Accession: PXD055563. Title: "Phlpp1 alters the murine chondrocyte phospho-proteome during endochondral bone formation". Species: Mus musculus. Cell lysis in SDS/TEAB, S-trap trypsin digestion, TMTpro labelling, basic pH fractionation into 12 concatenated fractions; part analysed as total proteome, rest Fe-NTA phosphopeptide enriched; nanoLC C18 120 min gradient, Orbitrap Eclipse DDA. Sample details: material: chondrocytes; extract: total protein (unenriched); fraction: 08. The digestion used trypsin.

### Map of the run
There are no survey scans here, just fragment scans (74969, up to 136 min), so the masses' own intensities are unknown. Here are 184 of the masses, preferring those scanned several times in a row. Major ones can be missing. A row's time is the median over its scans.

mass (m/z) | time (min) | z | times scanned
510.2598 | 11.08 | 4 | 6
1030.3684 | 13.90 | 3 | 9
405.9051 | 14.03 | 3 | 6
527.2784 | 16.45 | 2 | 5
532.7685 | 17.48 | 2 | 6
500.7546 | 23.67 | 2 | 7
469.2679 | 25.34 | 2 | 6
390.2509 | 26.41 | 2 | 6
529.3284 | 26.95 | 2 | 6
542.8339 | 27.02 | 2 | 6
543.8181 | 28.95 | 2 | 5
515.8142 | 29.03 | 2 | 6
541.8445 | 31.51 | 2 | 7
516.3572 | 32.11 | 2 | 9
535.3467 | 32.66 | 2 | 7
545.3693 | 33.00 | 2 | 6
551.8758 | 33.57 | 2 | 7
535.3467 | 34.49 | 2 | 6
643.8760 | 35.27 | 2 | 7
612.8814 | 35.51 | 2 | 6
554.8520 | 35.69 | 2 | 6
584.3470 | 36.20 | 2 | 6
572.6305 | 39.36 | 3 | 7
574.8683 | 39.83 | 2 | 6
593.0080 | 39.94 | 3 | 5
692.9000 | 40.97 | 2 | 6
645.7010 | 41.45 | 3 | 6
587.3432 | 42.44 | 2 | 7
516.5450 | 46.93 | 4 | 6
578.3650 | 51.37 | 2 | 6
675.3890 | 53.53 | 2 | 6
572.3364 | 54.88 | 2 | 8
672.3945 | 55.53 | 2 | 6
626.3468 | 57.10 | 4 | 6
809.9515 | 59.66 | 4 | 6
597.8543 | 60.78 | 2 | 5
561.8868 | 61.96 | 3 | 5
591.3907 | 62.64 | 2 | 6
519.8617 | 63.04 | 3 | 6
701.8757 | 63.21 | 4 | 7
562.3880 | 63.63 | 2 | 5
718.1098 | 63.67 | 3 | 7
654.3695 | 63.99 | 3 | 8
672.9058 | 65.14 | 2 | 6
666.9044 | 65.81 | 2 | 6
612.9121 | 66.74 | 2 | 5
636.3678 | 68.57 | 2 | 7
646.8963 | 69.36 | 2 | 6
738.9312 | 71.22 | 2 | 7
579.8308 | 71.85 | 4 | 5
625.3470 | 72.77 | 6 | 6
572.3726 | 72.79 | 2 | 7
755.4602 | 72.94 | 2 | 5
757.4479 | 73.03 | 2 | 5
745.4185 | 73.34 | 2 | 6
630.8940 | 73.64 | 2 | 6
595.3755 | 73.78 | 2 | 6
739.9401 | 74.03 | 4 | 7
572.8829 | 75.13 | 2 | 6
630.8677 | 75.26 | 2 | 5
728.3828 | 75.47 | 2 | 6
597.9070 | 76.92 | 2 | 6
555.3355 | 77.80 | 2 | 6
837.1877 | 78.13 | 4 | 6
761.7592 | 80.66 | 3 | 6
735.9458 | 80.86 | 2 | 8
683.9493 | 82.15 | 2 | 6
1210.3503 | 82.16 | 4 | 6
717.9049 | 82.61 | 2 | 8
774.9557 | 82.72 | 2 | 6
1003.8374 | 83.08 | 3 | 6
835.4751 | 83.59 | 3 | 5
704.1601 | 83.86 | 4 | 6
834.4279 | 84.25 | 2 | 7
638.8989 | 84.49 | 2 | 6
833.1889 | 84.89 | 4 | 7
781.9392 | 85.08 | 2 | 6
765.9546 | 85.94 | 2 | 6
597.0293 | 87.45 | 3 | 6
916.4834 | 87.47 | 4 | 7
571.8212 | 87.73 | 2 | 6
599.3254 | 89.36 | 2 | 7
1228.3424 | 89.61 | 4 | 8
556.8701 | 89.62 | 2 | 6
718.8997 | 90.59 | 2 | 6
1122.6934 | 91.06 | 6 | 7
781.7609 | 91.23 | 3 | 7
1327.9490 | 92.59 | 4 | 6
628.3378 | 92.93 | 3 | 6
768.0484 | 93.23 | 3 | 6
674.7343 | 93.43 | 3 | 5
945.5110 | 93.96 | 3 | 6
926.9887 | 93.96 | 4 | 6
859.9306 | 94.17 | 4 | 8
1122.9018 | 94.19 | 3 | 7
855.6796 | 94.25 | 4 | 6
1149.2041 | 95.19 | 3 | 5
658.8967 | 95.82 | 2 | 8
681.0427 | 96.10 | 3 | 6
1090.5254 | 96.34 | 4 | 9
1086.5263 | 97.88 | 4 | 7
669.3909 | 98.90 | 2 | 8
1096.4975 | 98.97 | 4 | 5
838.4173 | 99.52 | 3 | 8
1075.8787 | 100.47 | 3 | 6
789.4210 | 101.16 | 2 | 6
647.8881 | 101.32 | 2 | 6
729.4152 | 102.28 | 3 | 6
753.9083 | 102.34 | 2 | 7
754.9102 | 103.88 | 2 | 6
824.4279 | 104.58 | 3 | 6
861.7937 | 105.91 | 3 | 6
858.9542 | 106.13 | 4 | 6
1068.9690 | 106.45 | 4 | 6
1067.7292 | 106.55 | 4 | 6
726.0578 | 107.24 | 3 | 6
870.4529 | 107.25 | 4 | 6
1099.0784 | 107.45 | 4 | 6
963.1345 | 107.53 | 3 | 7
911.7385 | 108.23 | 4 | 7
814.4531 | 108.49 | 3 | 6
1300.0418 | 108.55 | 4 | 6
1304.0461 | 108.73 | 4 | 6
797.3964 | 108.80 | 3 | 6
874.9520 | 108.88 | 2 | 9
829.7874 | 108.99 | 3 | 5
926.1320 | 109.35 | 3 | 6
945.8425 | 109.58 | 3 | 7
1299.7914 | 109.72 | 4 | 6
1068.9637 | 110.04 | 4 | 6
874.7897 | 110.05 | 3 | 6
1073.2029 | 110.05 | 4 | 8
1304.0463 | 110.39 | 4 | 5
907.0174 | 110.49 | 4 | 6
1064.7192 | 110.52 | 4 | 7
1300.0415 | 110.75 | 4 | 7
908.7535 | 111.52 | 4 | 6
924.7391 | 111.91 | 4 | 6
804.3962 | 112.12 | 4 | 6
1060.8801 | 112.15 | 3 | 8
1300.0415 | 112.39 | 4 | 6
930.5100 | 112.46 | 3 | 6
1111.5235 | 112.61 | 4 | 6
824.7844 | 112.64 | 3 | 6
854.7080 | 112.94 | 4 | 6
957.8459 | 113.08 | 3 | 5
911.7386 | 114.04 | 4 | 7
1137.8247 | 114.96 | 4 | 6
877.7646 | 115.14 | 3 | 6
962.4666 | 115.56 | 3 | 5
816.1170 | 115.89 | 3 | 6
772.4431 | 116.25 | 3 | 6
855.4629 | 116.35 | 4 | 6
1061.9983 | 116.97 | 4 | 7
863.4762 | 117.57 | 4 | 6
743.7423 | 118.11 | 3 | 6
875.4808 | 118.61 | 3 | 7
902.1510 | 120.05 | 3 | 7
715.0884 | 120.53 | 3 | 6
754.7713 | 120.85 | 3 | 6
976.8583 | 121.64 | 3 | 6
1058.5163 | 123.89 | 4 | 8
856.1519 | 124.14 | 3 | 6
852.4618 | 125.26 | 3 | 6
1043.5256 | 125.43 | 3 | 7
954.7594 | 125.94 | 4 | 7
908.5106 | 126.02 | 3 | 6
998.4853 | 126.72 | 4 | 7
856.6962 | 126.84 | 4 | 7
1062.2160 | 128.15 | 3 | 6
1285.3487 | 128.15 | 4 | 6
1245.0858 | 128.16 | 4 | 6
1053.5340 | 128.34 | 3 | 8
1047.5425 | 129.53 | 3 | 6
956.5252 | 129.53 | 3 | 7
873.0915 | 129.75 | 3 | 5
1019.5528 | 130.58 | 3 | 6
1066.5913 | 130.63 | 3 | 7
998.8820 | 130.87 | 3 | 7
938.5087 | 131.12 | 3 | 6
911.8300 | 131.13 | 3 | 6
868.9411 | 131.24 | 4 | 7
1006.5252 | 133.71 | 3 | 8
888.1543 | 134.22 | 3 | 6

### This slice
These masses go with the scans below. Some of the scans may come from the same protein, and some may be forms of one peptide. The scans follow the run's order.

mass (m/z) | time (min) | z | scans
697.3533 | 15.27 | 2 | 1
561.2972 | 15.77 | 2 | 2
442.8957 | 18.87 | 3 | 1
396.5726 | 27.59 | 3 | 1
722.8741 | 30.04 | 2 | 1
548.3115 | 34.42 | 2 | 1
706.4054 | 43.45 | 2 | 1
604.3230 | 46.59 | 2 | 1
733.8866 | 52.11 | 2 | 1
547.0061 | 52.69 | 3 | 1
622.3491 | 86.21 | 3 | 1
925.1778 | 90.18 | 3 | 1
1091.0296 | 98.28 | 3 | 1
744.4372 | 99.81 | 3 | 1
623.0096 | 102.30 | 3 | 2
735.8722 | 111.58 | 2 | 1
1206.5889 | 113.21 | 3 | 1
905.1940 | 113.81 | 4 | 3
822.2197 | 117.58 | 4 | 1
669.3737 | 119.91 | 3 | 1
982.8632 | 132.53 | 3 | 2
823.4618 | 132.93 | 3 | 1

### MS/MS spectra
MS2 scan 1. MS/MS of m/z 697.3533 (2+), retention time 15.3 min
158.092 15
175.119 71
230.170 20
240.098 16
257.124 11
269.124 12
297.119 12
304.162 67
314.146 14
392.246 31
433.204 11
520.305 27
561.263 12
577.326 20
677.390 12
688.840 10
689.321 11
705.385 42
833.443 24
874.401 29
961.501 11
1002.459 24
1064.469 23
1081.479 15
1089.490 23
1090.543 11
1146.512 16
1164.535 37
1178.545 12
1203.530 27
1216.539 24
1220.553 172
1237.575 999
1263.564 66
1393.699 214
Labelled peaks:
| m/z | ion |
|---|---|
| 175.119 | y1 |
| 304.162 | y2 |
| 433.204 | y3 |
| 561.263 | y4 |
| 689.321 | y5 |
| 874.401 | y7 |
| 1002.459 | y8 |
| 392.246 | b1 |
| 520.305 | b2 |
| 577.326 | b3 |
| 705.385 | b4 |
| 833.443 | b5 |
| 961.501 | b6 |
| 1090.543 | b7 |
| 158.092 | y1-NH3 |
| 677.390 | a4 |
| 688.840 | precursor-NH3^2 |
| 1393.699 | precursor |
Possible identities:
1. (tmtpro)-SQGQQQEER (0.99)
Protein: Nuclear mitotic apparatus protein 1 (Numa1, E9Q7G0)

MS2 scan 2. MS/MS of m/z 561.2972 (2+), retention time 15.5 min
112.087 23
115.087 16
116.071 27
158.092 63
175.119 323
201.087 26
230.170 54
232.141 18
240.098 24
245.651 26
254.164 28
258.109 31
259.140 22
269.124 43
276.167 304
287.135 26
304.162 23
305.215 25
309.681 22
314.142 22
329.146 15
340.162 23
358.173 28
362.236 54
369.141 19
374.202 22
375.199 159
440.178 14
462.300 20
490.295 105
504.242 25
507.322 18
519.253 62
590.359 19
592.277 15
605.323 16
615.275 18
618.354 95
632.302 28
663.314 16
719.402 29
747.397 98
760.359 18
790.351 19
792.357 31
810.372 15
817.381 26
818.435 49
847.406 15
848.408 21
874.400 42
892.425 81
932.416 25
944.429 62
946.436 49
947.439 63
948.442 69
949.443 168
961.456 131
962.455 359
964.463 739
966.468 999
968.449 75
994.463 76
Labelled peaks:
| m/z | ion |
|---|---|
| 175.119 | y1 |
| 304.162 | y2 |
| 375.199 | y3 |
| 504.242 | y4 |
| 632.302 | y5 |
| 760.359 | y6 |
| 362.236 | b1 |
| 490.295 | b2 |
| 618.354 | b3 |
| 747.397 | b4 |
| 818.435 | b5 |
| 158.092 | y1-NH3 |
| 287.135 | y2-NH3 |
| 358.173 | y3-NH3 |
| 615.275 | y5-NH3 |
| 462.300 | a2 |
| 590.359 | a3 |
| 719.402 | a4 |
| 329.146 | int(QEA) |
| 112.087 | immonium R-NH3 |
| 305.215 | whole tag |
Possible identities:
1. (tmtpro)-GQQEAER (0.99)
Protein: Nuclear mitotic apparatus protein 1 (Numa1, E9Q7G0)

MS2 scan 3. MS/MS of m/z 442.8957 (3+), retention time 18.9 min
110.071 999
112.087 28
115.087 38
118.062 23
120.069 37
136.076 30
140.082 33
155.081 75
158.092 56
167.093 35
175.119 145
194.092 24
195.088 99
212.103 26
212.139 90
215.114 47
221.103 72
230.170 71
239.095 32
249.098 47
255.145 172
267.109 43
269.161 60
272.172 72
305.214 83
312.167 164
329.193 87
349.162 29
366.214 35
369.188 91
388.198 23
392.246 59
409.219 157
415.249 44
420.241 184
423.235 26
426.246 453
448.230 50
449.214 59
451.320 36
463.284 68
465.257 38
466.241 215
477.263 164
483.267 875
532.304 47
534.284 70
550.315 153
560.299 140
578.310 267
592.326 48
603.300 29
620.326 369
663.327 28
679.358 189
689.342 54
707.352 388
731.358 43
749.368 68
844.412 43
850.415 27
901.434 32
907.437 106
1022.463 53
Labelled peaks:
| m/z | ion |
|---|---|
| 175.119 | y1 |
| 272.172 | y2 |
| 329.193 | y3 |
| 426.246 | y4 |
| 483.267 | y5 |
| 620.326 | y6 |
| 749.368 | y7 |
| 850.415 | y8 |
| 907.437 | y9 |
| 420.241 | b1 |
| 477.263 | b2 |
| 578.310 | b3 |
| 707.352 | b4 |
| 844.412 | b5 |
| 901.434 | b6 |
| 158.092 | y1-NH3 |
| 255.145 | y2-NH3 |
| 312.167 | y3-NH3 |
| 409.219 | y4-NH3 |
| 466.241 | y5-NH3 |
| 603.300 | y6-NH3 |
| 731.358 | y7-H2O |
| 560.299 | b3-H2O |
| 689.342 | b4-H2O |
| 392.246 | a1 |
| 550.315 | a3 |
| 679.358 | a4 |
| 155.081 | int(GP) |
| 167.093 | int(HG-CO) |
| 195.088 | int(HG) |
| 212.103 | int(GPG) |
| 249.098 | int(EH-H2O) |
| 267.109 | int(EH) |
| 349.162 | int(HGPG) |
| 110.071 | immonium H |
| 112.087 | immonium R-NH3 |
| 305.214 | whole tag |
Possible identities:
1. (tmtpro)-DGTEHGPGPR (0.99)
Protein: 7SK snRNA methylphosphate capping enzyme (Mepce, Q8K3A9)

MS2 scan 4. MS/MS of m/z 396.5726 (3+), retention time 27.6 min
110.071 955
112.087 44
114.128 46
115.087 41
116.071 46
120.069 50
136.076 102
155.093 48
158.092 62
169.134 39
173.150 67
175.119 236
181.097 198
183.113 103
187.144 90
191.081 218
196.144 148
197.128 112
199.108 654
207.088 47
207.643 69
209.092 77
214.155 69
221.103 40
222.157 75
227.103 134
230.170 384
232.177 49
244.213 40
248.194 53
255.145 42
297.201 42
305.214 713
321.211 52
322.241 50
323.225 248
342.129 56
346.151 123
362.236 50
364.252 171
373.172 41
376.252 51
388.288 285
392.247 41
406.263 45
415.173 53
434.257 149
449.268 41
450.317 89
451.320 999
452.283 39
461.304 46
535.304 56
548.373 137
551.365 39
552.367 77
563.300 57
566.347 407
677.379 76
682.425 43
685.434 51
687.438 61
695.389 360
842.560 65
Labelled peaks: none made
Possible identities: no peptide assigned

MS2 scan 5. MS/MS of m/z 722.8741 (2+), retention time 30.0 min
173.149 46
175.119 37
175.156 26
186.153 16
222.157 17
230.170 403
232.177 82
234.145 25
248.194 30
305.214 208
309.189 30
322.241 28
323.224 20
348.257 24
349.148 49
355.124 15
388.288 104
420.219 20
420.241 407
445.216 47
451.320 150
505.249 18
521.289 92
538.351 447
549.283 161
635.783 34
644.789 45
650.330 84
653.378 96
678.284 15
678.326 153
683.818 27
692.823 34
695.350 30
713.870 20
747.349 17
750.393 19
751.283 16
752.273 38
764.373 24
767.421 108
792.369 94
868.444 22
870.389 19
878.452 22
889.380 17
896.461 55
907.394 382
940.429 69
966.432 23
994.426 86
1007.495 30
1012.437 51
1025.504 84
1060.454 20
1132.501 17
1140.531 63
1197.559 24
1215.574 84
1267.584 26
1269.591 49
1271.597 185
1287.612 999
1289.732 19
Labelled peaks:
| m/z | ion |
|---|---|
| 451.320 | y1 |
| 538.351 | y2 |
| 653.378 | y3 |
| 767.421 | y4 |
| 896.461 | y5 |
| 1025.504 | y6 |
| 420.241 | b1 |
| 549.283 | b2 |
| 678.326 | b3 |
| 792.369 | b4 |
| 907.394 | b5 |
| 994.426 | b6 |
| 750.393 | y4-NH3 |
| 878.452 | y5-H2O |
| 1007.495 | y6-H2O |
| 889.380 | b5-H2O |
| 521.289 | a2 |
| 650.330 | a3 |
| 764.373 | a4 |
| 966.432 | a6 |
| 713.870 | precursor-H2O^2 |
| 305.214 | whole tag |
Possible identities:
1. (tmtpro)-DEENDSK(tmtpro) (0.99)
Protein: Cytoplasmic dynein 1 intermediate chain 2 (Dync1i2, O88487)

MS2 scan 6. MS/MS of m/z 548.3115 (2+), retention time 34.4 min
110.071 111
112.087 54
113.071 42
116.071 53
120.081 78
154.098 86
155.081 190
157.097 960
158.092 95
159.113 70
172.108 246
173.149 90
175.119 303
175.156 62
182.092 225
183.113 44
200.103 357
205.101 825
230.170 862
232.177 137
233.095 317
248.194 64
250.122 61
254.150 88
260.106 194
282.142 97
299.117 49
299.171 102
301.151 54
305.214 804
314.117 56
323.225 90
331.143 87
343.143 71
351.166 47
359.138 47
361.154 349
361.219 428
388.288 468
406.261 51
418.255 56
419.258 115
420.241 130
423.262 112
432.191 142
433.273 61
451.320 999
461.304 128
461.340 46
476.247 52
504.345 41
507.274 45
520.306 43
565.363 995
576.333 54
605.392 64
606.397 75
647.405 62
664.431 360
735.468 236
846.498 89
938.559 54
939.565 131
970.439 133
Labelled peaks:
| m/z | ion |
|---|---|
| 451.320 | y1 |
| 565.363 | y2 |
| 664.431 | y3 |
| 735.468 | y4 |
| 233.095 | b2 |
| 361.154 | b3 |
| 432.191 | b4 |
| 647.405 | y3-NH3 |
| 846.498 | y5-NH3 |
| 343.143 | b3-H2O |
| 205.101 | a2 |
| 299.171 | int(QAV) |
| 331.143 | int(MQA) |
| 305.214 | whole tag |
Possible identities:
1. TMQAVNK(tmtpro) (0.98)
Protein: Charged multivesicular body protein 2b (Chmp2b, Q8BJF9)

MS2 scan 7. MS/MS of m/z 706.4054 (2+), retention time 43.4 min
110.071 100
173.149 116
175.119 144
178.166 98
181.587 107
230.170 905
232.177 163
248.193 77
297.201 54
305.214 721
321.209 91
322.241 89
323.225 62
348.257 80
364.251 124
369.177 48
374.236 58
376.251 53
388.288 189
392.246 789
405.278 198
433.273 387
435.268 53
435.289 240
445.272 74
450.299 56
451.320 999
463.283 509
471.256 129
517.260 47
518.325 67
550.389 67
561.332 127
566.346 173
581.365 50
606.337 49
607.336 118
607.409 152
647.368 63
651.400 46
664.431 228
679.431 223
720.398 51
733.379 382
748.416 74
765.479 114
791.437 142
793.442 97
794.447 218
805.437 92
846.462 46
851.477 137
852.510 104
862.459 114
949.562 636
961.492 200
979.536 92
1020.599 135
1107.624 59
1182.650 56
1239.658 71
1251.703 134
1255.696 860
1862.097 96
Labelled peaks: none made
Possible identities: no reliable match
A peptide near this m/z would explain some peaks: (tmtpro)-SAPSTGGVK(tmtpro) [z=2] - y1 451.320, b2 463.283, y2 550.389, y3 607.409, b4 647.368, y4 664.431, b5 748.416, y5 765.479, b6 805.437, y6 852.510, b7 862.459, y7 949.562, y8 1020.599

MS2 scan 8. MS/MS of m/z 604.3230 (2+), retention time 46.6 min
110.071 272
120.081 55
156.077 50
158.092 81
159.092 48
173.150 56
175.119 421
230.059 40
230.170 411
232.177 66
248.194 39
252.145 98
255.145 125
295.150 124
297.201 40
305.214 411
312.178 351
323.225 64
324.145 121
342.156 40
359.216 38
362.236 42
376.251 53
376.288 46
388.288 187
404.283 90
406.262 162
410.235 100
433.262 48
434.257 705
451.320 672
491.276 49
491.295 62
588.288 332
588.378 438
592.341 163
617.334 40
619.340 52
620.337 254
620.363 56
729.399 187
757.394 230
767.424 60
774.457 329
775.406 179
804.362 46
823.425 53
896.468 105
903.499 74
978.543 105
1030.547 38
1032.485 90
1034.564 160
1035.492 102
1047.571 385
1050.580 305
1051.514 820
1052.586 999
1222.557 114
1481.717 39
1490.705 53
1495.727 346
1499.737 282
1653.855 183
Labelled peaks:
| m/z | ion |
|---|---|
| 175.119 | y1 |
| 312.178 | y2 |
| 588.288 | y4 |
| 804.362 | y6 |
| 404.283 | b1 |
| 620.363 | b3 |
| 767.424 | b4 |
| 896.468 | b5 |
| 158.092 | y1-NH3 |
| 295.150 | y2-NH3 |
| 376.288 | a1 |
| 110.071 | immonium H |
| 120.081 | immonium F |
| 305.214 | whole tag |
Possible identities:
1. (tmtpro)-VTDFEHR (0.99)
Protein: ATP-dependent 6-phosphofructokinase, platelet type (Pfkp, Q9WUA3)

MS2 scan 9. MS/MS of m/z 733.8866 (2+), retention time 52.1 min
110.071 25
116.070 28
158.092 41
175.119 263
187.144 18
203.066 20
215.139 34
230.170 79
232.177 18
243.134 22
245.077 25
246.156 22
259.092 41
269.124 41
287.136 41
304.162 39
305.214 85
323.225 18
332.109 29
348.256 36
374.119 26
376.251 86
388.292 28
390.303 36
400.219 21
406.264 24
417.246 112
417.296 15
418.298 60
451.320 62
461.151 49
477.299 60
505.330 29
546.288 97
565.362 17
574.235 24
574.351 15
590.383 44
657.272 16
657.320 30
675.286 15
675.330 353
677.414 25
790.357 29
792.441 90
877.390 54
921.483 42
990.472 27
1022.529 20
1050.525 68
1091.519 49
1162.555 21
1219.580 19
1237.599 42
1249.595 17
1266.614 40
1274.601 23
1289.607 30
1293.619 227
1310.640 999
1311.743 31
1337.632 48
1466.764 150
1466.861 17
Labelled peaks:
| m/z | ion |
|---|---|
| 175.119 | y1 |
| 304.162 | y2 |
| 417.246 | y3 |
| 546.288 | y4 |
| 675.330 | y5 |
| 790.357 | y6 |
| 877.390 | y7 |
| 990.472 | y8 |
| 1091.519 | y9 |
| 376.251 | b1 |
| 477.299 | b2 |
| 590.383 | b3 |
| 677.414 | b4 |
| 792.441 | b5 |
| 921.483 | b6 |
| 1050.525 | b7 |
| 158.092 | y1-NH3 |
| 287.136 | y2-NH3 |
| 400.219 | y3-NH3 |
| 657.320 | y5-H2O |
| 348.256 | a1 |
| 1022.529 | a7 |
| 1466.764 | precursor |
| 332.109 | int(SDE) |
| 374.119 | int(DEE) |
| 461.151 | int(SDEE) |
| 305.214 | whole tag |
Possible identities:
1. (tmtpro)-ATISDEEIER (0.99)
Protein: Charged multivesicular body protein 2b (Chmp2b, Q8BJF9)

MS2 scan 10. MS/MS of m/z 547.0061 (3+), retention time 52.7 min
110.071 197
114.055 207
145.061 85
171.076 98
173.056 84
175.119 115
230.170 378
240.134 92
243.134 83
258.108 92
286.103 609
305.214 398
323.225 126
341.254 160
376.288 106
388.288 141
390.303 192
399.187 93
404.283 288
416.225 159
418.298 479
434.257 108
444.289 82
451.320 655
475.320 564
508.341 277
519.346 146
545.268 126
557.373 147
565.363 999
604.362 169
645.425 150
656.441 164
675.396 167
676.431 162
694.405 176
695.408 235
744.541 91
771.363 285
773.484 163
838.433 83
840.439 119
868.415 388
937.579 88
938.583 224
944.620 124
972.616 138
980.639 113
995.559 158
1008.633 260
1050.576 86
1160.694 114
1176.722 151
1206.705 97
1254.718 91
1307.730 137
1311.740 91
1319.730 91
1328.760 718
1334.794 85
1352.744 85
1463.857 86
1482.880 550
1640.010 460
Labelled peaks:
| m/z | ion |
|---|---|
| 451.320 | y1 |
| 972.616 | b6 |
| 1160.694 | y8-H2O |
| 557.373 | b2-NH3 |
| 656.441 | b3-NH3 |
| 944.620 | a6 |
| 305.214 | whole tag |
Possible identities:
1. (tmtpro)-RLVVAESEK(tmtpro) (0.90)
Protein: Nuclear mitotic apparatus protein 1 (Numa1, E9Q7G0)
Looks chimeric with: (tmtpro)-VAAVQPPEEGPSR [z=3] - y1 175.119, y4 416.225, b2 475.320, y5 545.268, b4 645.425, y7 771.363, b5 773.484, y8 868.415

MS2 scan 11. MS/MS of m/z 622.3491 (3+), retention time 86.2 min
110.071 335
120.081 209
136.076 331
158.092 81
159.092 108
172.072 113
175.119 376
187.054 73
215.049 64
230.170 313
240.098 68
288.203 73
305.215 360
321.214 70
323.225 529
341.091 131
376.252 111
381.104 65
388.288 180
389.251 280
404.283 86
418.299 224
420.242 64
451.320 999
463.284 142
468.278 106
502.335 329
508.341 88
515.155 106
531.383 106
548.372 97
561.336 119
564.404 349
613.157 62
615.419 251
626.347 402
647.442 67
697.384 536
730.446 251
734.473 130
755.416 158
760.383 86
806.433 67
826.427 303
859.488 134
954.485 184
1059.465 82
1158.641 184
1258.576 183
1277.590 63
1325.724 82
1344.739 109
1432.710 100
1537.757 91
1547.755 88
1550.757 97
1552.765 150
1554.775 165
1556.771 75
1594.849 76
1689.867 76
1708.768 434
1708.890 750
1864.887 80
Labelled peaks:
| m/z | ion |
|---|---|
| 451.320 | y1 |
| 564.404 | y2 |
| 376.252 | b1 |
| 463.284 | b2 |
| 626.347 | b3 |
| 697.384 | b4 |
| 826.427 | b5 |
| 954.485 | b6 |
| 647.442 | y3-CH4SO |
| 734.473 | y4-CH4SO |
| 136.076 | immonium Y |
| 305.215 | whole tag |
Possible identities:
1. (tmtpro)-ASYAEQLSM(ox)LK(tmtpro) (0.99)
Protein: Nuclear mitotic apparatus protein 1 (Numa1, E9Q7G0)

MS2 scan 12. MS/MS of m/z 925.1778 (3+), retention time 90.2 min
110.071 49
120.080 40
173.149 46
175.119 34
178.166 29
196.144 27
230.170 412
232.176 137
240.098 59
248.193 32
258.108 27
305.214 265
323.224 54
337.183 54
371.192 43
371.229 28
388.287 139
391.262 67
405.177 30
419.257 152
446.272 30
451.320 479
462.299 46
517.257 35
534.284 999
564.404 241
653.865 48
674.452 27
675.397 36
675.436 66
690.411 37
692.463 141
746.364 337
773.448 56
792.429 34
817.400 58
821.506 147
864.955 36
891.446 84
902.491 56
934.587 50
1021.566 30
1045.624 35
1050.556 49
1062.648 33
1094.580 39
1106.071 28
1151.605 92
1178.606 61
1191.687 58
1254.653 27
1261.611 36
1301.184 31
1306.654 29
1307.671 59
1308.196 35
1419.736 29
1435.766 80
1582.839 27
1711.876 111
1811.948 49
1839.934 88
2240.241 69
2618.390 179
Labelled peaks:
| m/z | ion |
|---|---|
| 451.320 | y1 |
| 564.404 | y2 |
| 692.463 | y3 |
| 821.506 | y4 |
| 934.587 | y5 |
| 1062.648 | y6 |
| 1191.687 | y7 |
| 2240.241 | y14 |
| 419.257 | b1 |
| 534.284 | b2 |
| 746.364 | b4 |
| 817.400 | b5 |
| 653.865 | b7^2 |
| 1435.766 | b8 |
| 1582.839 | b9 |
| 1711.876 | b10 |
| 1839.934 | b11 |
| 674.452 | y3-H2O |
| 675.436 | y3-NH3 |
| 1045.624 | y6-NH3 |
| 517.257 | b2-NH3 |
| 391.262 | a1 |
| 1811.948 | a11 |
| 240.098 | int(EQ-H2O) |
| 258.108 | int(EQ) |
| 371.192 | int(EQI) |
| 405.177 | int(FEQ) |
| 690.411 | int(AGK(tmtpro)E) |
| 773.448 | int(PDAGK(tmtpro)) |
| 902.491 | int(PDAGK(tmtpro)E) |
| 120.080 | immonium F |
| 305.214 | whole tag |
Possible identities:
1. (tmtpro)-NDPDAGK(tmtpro)EFEQIEQLK(tmtpro) (0.99)
Protein: Embigin (Emb, P21995)

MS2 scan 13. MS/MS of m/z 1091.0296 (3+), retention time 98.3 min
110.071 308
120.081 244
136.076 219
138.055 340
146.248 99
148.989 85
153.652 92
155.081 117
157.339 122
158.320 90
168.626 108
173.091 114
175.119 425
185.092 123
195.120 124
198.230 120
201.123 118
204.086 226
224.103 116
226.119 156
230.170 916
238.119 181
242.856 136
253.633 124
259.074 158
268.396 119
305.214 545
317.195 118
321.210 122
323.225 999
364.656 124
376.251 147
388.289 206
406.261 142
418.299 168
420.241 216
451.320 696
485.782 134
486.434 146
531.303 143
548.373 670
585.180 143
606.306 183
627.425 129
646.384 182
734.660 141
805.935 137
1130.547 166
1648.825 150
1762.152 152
Labelled peaks: none made
Possible identities: no peptide assigned

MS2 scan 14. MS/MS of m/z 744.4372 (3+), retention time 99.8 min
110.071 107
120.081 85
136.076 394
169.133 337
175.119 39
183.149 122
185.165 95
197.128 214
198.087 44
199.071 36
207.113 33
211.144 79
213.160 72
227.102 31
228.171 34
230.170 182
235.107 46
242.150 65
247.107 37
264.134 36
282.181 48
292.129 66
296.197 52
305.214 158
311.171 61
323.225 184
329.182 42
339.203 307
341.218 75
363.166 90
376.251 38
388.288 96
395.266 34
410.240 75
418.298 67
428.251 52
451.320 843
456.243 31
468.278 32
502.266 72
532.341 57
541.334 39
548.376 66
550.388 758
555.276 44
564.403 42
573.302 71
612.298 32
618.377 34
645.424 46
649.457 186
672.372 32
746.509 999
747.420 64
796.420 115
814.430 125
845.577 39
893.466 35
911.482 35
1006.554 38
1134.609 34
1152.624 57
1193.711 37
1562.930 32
Labelled peaks:
| m/z | ion |
|---|---|
| 451.320 | y1 |
| 550.388 | y2 |
| 649.457 | y3 |
| 746.509 | y4 |
| 845.577 | y5 |
| 213.160 | b2 |
| 341.218 | b3 |
| 428.251 | b4 |
| 541.334 | b5 |
| 814.430 | b8 |
| 911.482 | b9 |
| 1152.624 | b11 |
| 410.240 | b4-H2O |
| 796.420 | b8-H2O |
| 893.466 | b9-H2O |
| 1006.554 | b10-H2O |
| 1134.609 | b11-H2O |
| 185.165 | a2 |
| 169.133 | int(VP-CO) |
| 183.149 | int(PI-CO) |
| 197.128 | int(VP) |
| 207.113 | int(YA-CO) |
| 211.144 | int(PI) |
| 227.102 | int(EP) |
| 235.107 | int(YA) |
| 242.150 | int(LQ) |
| 264.134 | int(QY-CO) |
| 292.129 | int(QY) |
| 296.197 | int(VPV) |
| 311.171 | int(LQS-H2O) |
| 329.182 | int(LQS) |
| 339.203 | int(PIQ) |
| 363.166 | int(QYA) |
| 395.266 | int(VPVV) |
| 502.266 | int(PIQY) |
| 573.302 | int(PIQYA) |
| 672.372 | int(PIQYAV) |
| 136.076 | immonium Y |
| 305.214 | whole tag |
Possible identities:
1. VLQSLGSEPIQYAVPVVK(tmtpro) (0.99)
Protein: Unconventional myosin-Ic (Myo1c, Q9WTI7)

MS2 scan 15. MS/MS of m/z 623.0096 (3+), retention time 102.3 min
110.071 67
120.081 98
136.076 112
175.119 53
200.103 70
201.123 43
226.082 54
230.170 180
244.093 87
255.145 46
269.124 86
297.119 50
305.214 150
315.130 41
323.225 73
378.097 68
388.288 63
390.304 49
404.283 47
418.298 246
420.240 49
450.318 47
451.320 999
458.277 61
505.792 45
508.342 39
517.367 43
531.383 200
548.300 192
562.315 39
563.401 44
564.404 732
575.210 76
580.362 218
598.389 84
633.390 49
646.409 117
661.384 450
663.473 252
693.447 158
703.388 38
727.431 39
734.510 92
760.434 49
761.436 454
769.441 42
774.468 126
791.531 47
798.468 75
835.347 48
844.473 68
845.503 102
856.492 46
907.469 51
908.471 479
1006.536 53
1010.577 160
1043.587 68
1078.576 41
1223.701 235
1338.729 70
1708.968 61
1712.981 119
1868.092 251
Labelled peaks:
| m/z | ion |
|---|---|
| 451.320 | y1 |
| 564.404 | y2 |
| 663.473 | y3 |
| 734.510 | y4 |
| 244.093 | b2 |
| 315.130 | b3 |
| 835.347 | b7 |
| 226.082 | b2-H2O |
| 297.119 | b3-H2O |
| 575.210 | b5-H2O |
| 136.076 | immonium Y |
| 305.214 | whole tag |
Possible identities:
1. ENAYDLEANLAVLK(tmtpro) (0.99)
Protein: Eukaryotic translation initiation factor 3 subunit K (Eif3k, Q9DBZ5)

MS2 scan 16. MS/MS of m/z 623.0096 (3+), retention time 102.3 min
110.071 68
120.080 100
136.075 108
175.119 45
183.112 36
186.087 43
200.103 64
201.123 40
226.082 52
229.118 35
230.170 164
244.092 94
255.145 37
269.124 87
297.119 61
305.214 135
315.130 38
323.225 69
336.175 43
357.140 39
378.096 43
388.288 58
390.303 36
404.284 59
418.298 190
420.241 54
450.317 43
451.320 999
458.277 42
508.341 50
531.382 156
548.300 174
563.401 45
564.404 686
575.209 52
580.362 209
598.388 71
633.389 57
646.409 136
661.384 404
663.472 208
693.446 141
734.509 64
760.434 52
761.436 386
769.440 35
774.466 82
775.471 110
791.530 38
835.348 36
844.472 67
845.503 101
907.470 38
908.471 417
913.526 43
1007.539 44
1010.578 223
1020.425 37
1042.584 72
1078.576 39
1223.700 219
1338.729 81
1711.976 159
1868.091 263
The same precursor as scan 15 and at about the same time. The peaks in common include that scan's b2, b3, b7, y1, y2, y3 and y4.
Labelled peaks:
| m/z | ion |
|---|---|
| 451.320 | y1 |
| 564.404 | y2 |
| 663.472 | y3 |
| 734.509 | y4 |
| 244.092 | b2 |
| 315.130 | b3 |
| 835.348 | b7 |
| 1020.425 | b9 |
| 226.082 | b2-H2O |
| 297.119 | b3-H2O |
| 575.209 | b5-H2O |
| 136.075 | immonium Y |
| 305.214 | whole tag |
Possible identities:
1. ENAYDLEANLAVLK(tmtpro) (0.99)
Protein: Eukaryotic translation initiation factor 3 subunit K (Eif3k, Q9DBZ5)

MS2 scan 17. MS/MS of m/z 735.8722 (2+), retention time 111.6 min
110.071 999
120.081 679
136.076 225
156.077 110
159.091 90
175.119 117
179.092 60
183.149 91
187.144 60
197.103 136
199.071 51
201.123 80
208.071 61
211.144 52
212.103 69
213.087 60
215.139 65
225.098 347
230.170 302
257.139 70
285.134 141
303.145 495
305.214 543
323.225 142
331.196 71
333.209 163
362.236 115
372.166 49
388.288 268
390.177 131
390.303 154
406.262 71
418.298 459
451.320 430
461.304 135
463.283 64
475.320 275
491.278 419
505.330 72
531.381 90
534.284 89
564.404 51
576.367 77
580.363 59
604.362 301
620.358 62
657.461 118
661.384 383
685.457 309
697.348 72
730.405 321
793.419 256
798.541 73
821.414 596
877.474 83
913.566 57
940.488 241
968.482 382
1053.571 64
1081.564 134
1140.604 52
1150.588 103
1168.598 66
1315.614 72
Labelled peaks:
| m/z | ion |
|---|---|
| 303.145 | y2 |
| 390.177 | y3 |
| 362.236 | b1 |
| 491.278 | b2 |
| 604.362 | b3 |
| 661.384 | b4 |
| 821.414 | b5 |
| 968.482 | b6 |
| 1081.564 | b7 |
| 1168.598 | b8 |
| 285.134 | y2-H2O |
| 372.166 | y3-H2O |
| 1150.588 | b8-H2O |
| 463.283 | a2 |
| 576.367 | a3 |
| 793.419 | a5 |
| 940.488 | a6 |
| 1053.571 | a7 |
| 1140.604 | a8 |
| 197.103 | int(SH-CO) |
| 201.123 | int(LS) |
| 225.098 | int(SH) |
| 110.071 | immonium H |
| 120.081 | immonium F |
| 305.214 | whole tag |
Possible identities:
1. (tmtpro)-GEIGC(cam)FLSHF (0.99)
Protein: Procollagen galactosyltransferase 2 (Colgalt2, Q6NVG7)

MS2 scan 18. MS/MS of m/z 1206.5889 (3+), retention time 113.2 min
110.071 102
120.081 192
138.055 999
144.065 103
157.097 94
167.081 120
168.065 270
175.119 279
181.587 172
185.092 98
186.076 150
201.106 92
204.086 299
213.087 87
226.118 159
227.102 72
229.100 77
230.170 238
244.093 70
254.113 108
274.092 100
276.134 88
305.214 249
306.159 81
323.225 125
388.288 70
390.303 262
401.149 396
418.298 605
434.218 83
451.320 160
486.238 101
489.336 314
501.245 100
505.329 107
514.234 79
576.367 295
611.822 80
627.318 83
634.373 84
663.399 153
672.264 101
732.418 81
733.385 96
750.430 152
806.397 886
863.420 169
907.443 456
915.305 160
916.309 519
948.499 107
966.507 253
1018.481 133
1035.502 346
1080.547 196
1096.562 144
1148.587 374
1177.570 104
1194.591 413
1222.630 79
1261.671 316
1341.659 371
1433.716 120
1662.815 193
Labelled peaks:
| m/z | ion |
|---|---|
| 175.119 | y1 |
| 306.159 | y2 |
| 434.218 | y3 |
| 806.397 | y6 |
| 907.443 | y7 |
| 1035.502 | y8 |
| 1148.587 | y9 |
| 1261.671 | y10 |
| 1433.716 | y12 |
| 418.298 | b1 |
| 489.336 | b2 |
| 576.367 | b3 |
| 663.399 | b4 |
| 750.430 | b5 |
| 966.507 | b7 |
| 1080.547 | b8 |
| 1194.591 | b9 |
| 1341.659 | b10 |
| 1018.481 | y8-NH3 |
| 732.418 | b5-H2O |
| 948.499 | b7-H2O |
| 1177.570 | b9-NH3 |
| 390.303 | a1 |
| 157.097 | int(SP-CO) |
| 167.081 | int(SP-H2O) |
| 185.092 | int(SP) |
| 201.106 | int(PM-CO) |
| 226.118 | int(PQ) |
| 229.100 | int(PM) |
| 244.093 | int(EN) |
| 276.134 | int(QF) |
| 401.149 | int(PMGD) |
| 501.245 | int(PQFQ) |
| 514.234 | int(PMGDI) |
| 627.318 | int(PMGDIL) |
| 120.081 | immonium F |
| 305.214 | whole tag |
Possible identities:
1. (tmtpro)-IASSSSENNFLSGSPSSPMGDILQTPQFQMR (0.99)
Protein: Nuclear mitotic apparatus protein 1 (Numa1, E9Q7G0)

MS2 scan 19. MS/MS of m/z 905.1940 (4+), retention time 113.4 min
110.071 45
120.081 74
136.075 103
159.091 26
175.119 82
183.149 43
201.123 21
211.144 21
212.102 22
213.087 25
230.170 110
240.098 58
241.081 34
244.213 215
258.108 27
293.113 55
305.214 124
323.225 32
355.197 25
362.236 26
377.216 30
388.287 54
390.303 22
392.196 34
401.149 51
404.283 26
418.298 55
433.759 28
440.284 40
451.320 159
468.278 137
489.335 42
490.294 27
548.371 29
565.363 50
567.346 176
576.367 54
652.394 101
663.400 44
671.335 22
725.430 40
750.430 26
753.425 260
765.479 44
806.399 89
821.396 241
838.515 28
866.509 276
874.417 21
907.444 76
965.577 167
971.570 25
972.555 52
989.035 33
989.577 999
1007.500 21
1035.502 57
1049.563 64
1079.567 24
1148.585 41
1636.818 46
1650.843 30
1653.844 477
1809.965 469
The same neutral mass as scan 18, in a different charge state and at about the same time. Recurring here: scan 18's b3, b4, b5, y1, y6, y7, y8 and y9.
Labelled peaks:
| m/z | ion |
|---|---|
| 175.119 | y1 |
| 806.399 | y6 |
| 907.444 | y7 |
| 1035.502 | y8 |
| 1148.585 | y9 |
| 418.298 | b1 |
| 489.335 | b2 |
| 576.367 | b3 |
| 663.400 | b4 |
| 750.430 | b5 |
| 390.303 | a1 |
| 548.371 | a3 |
| 120.081 | immonium F |
| 305.214 | whole tag |
Possible identities:
1. (tmtpro)-IASSSSENNFLSGSPSSPMGDILQTPQFQMR (0.90)
Protein: Nuclear mitotic apparatus protein 1 (Numa1, E9Q7G0)

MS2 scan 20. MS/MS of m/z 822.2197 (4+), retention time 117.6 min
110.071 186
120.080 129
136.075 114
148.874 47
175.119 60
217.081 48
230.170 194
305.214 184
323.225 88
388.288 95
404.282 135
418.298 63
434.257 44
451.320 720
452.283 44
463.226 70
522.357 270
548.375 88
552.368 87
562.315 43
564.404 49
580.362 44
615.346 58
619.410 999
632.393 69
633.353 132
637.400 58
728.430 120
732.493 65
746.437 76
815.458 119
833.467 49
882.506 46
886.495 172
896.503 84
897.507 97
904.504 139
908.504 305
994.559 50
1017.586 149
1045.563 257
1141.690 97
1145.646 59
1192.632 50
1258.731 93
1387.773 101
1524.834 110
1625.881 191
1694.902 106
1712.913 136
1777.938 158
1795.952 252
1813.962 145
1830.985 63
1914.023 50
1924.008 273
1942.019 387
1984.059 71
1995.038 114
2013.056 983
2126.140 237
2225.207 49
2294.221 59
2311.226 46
Labelled peaks:
| m/z | ion |
|---|---|
| 451.320 | y1 |
| 522.357 | y2 |
| 619.410 | y3 |
| 732.493 | y4 |
| 637.400 | y9^2 |
| 434.257 | b1 |
| 562.315 | b2 |
| 633.353 | b3 |
| 746.437 | b4 |
| 833.467 | b5 |
| 904.504 | b6 |
| 1017.586 | b7 |
| 1145.646 | b8 |
| 1258.731 | b9 |
| 1387.773 | b10 |
| 1524.834 | b11 |
| 1625.881 | b12 |
| 1712.913 | b13 |
| 1813.962 | b14 |
| 1942.019 | b15 |
| 2013.056 | b16 |
| 2126.140 | b17 |
| 2225.207 | b18 |
| 615.346 | b3-H2O |
| 728.430 | b4-H2O |
| 815.458 | b5-H2O |
| 886.495 | b6-H2O |
| 1694.902 | b13-H2O |
| 1795.952 | b14-H2O |
| 1924.008 | b15-H2O |
| 1995.038 | b16-H2O |
| 2294.221 | b19-H2O |
| 1914.023 | a15 |
| 217.081 | int(SE) |
| 110.071 | immonium H |
| 305.214 | whole tag |
Possible identities:
1. (tmtpro)-EQALSALQLEHTSTQALVSELLPAK(tmtpro) (0.99)
Protein: Nuclear mitotic apparatus protein 1 (Numa1, E9Q7G0)

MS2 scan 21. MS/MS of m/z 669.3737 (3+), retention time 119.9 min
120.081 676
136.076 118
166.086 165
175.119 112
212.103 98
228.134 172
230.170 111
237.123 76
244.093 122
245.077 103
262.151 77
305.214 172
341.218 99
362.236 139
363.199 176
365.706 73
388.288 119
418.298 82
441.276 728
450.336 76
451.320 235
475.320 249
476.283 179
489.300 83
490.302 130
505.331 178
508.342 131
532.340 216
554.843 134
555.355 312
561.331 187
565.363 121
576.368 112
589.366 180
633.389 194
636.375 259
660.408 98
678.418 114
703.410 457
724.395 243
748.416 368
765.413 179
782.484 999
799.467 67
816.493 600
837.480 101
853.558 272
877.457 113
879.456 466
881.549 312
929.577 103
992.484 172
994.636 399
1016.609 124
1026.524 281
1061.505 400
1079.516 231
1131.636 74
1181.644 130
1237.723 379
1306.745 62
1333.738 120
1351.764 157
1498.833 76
Labelled peaks:
| m/z | ion |
|---|---|
| 166.086 | y1 |
| 237.123 | y2 |
| 555.355 | b2 |
| 782.484 | b4 |
| 881.549 | b5 |
| 441.276 | b5^2 |
| 994.636 | b6 |
| 554.843 | b7^2 |
| 1237.723 | b8 |
| 1351.764 | b9 |
| 1498.833 | b10 |
| 853.558 | a5 |
| 341.218 | int(LLN) |
| 120.081 | immonium F |
| 305.214 | whole tag |
Possible identities:
1. (tmtpro)-HLLNVINENFGTLAF (0.99)
Protein: Methionine aminopeptidase 2 (Metap2, O08663)

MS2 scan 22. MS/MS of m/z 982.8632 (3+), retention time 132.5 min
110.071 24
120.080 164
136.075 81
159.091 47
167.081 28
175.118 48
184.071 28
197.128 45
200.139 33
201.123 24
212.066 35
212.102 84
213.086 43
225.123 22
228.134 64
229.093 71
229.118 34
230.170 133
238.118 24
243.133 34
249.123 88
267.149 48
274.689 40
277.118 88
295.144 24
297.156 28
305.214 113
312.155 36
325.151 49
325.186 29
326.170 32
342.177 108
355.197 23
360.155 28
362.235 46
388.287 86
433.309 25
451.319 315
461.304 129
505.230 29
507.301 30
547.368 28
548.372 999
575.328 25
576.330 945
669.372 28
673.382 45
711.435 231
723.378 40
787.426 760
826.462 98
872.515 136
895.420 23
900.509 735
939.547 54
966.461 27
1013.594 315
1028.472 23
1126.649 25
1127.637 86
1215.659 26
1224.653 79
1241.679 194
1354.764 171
Labelled peaks:
| m/z | ion |
|---|---|
| 451.319 | y1 |
| 548.372 | y2 |
| 274.689 | y2^2 |
| 711.435 | y3 |
| 826.462 | y4 |
| 939.547 | y5 |
| 1215.659 | y7 |
| 362.235 | b1 |
| 461.304 | b2 |
| 576.330 | b3 |
| 673.382 | b4 |
| 787.426 | b5 |
| 900.509 | b6 |
| 1013.594 | b7 |
| 1127.637 | b8 |
| 1241.679 | b9 |
| 1354.764 | b10 |
| 723.378 | y9-H2O^2 |
| 1224.653 | b9-NH3 |
| 433.309 | a2 |
| 872.515 | a6 |
| 200.139 | int(NL-CO) |
| 201.123 | int(LD-CO) |
| 212.102 | int(PN) |
| 213.086 | int(DP) |
| 225.123 | int(LE-H2O) |
| 228.134 | int(NL) |
| 229.093 | int(NN) |
| 229.118 | int(LD) |
| 243.133 | int(LE) |
| 249.123 | int(TF) |
| 267.149 | int(FF-CO) |
| 277.118 | int(FE) |
| 295.144 | int(FF) |
| 312.155 | int(VDP) |
| 325.186 | int(PNL) |
| 342.177 | int(INN) |
| 505.230 | int(FELD) |
| 120.080 | immonium F |
| 136.075 | immonium Y |
| 305.214 | whole tag |
Possible identities:
1. (tmtpro)-GVDPNLINNLETFFELDYPK(tmtpro) (0.99)
Protein: Ceramide glucosyltransferase (Ugcg, O88693)

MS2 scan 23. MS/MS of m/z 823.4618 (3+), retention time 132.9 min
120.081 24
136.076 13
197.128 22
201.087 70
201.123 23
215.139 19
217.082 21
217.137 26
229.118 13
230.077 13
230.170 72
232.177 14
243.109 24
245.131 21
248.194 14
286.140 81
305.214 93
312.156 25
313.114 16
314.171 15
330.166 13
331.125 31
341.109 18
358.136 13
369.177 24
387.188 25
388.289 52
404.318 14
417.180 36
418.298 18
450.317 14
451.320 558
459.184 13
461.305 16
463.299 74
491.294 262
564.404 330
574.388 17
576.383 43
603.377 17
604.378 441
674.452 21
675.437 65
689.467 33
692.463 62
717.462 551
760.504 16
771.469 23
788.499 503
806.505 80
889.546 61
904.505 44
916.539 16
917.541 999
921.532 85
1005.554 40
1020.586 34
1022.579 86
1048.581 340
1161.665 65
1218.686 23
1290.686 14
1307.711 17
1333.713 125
Labelled peaks:
| m/z | ion |
|---|---|
| 451.320 | y1 |
| 564.404 | y2 |
| 692.463 | y3 |
| 806.505 | y4 |
| 921.532 | y5 |
| 1022.579 | y6 |
| 1307.711 | y9 |
| 491.294 | b1 |
| 604.378 | b2 |
| 717.462 | b3 |
| 788.499 | b4 |
| 917.541 | b5 |
| 1048.581 | b6 |
| 1161.665 | b7 |
| 1218.686 | b8 |
| 1333.713 | b9 |
| 674.452 | y3-H2O |
| 675.437 | y3-NH3 |
| 904.505 | y5-NH3 |
| 1005.554 | y6-NH3 |
| 1290.686 | y9-NH3 |
| 463.299 | a1 |
| 576.383 | a2 |
| 689.467 | a3 |
| 760.504 | a4 |
| 889.546 | a5 |
| 1020.586 | a6 |
| 197.128 | int(LT-H2O) |
| 201.087 | int(AE) |
| 201.123 | int(DL-CO) |
| 215.139 | int(LT) |
| 217.082 | int(TD) |
| 217.137 | int(ML-CO) |
| 229.118 | int(DL) |
| 230.077 | int(DN) |
| 243.109 | int(NQ) |
| 245.131 | int(ML) |
| 286.140 | int(LGD) |
| 312.156 | int(DLT-H2O) |
| 313.114 | int(TDN-H2O) |
| 314.171 | int(LAE) |
| 330.166 | int(DLT) |
| 331.125 | int(TDN) |
| 358.136 | int(DNQ) |
| 387.188 | int(GDLT) |
| 417.180 | int(MLGD) |
| 459.184 | int(TDNQ) |
| 305.214 | whole tag |
Possible identities:
1. (tmtpro)-WLLAEMLGDLTDNQLK(tmtpro) (0.99)
Protein: Eukaryotic translation initiation factor 3 subunit K (Eif3k, Q9DBZ5)

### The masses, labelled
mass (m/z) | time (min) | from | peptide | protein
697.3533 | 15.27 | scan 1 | (tmtpro)-SQGQQQEER | Numa1
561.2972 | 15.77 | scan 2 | (tmtpro)-GQQEAER | Numa1
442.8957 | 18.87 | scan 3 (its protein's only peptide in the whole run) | (tmtpro)-DGTEHGPGPR | Mepce (rests on one peptide)
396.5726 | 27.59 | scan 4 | unknown | -
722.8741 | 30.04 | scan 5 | (tmtpro)-DEENDSK(tmtpro) | Dync1i2
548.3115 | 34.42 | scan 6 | TMQAVNK(tmtpro) | Chmp2b
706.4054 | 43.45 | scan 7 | unknown | -
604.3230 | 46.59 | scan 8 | (tmtpro)-VTDFEHR | Pfkp
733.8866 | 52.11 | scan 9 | (tmtpro)-ATISDEEIER | Chmp2b
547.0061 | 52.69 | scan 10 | (tmtpro)-RLVVAESEK(tmtpro) | Numa1
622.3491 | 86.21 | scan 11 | (tmtpro)-ASYAEQLSM(ox)LK(tmtpro) | Numa1
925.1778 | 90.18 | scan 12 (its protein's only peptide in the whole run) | (tmtpro)-NDPDAGK(tmtpro)EFEQIEQLK(tmtpro) | Emb (rests on one peptide)
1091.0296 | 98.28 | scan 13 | unknown | -
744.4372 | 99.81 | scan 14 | VLQSLGSEPIQYAVPVVK(tmtpro) | Myo1c
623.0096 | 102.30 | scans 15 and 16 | ENAYDLEANLAVLK(tmtpro) | Eif3k
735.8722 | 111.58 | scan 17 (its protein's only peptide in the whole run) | (tmtpro)-GEIGC(cam)FLSHF | Colgalt2 (rests on one peptide)
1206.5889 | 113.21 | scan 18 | (tmtpro)-IASSSSENNFLSGSPSSPMGDILQTPQFQMR | Numa1
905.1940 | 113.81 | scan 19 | (tmtpro)-IASSSSENNFLSGSPSSPMGDILQTPQFQMR | Numa1
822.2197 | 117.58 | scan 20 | (tmtpro)-EQALSALQLEHTSTQALVSELLPAK(tmtpro) | Numa1
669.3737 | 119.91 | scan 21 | (tmtpro)-HLLNVINENFGTLAF | Metap2
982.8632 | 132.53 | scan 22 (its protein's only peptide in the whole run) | (tmtpro)-GVDPNLINNLETFFELDYPK(tmtpro) | Ugcg (rests on one peptide)
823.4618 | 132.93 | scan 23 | (tmtpro)-WLLAEMLGDLTDNQLK(tmtpro) | Eif3k

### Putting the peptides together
- Scans 1, 2, 10, 11, 18, 19 and 20: 6 peptides of Nuclear mitotic apparatus protein 1 (Numa1, E9Q7G0). These scans cover residues 185-215, 978-986, 1212-1218, 1249-1257, 1336-1360 and 1427-1437 of its 2094 residues.
- Scans 6 and 9: 2 peptides of Charged multivesicular body protein 2b (Chmp2b, Q8BJF9). These scans cover residues 108-114 and 196-205 of its 213 residues.
- Scans 15, 16 and 23: 2 peptides of Eukaryotic translation initiation factor 3 subunit K (Eif3k, Q9DBZ5). These scans cover residues 39-52 and 156-171 of its 218 residues.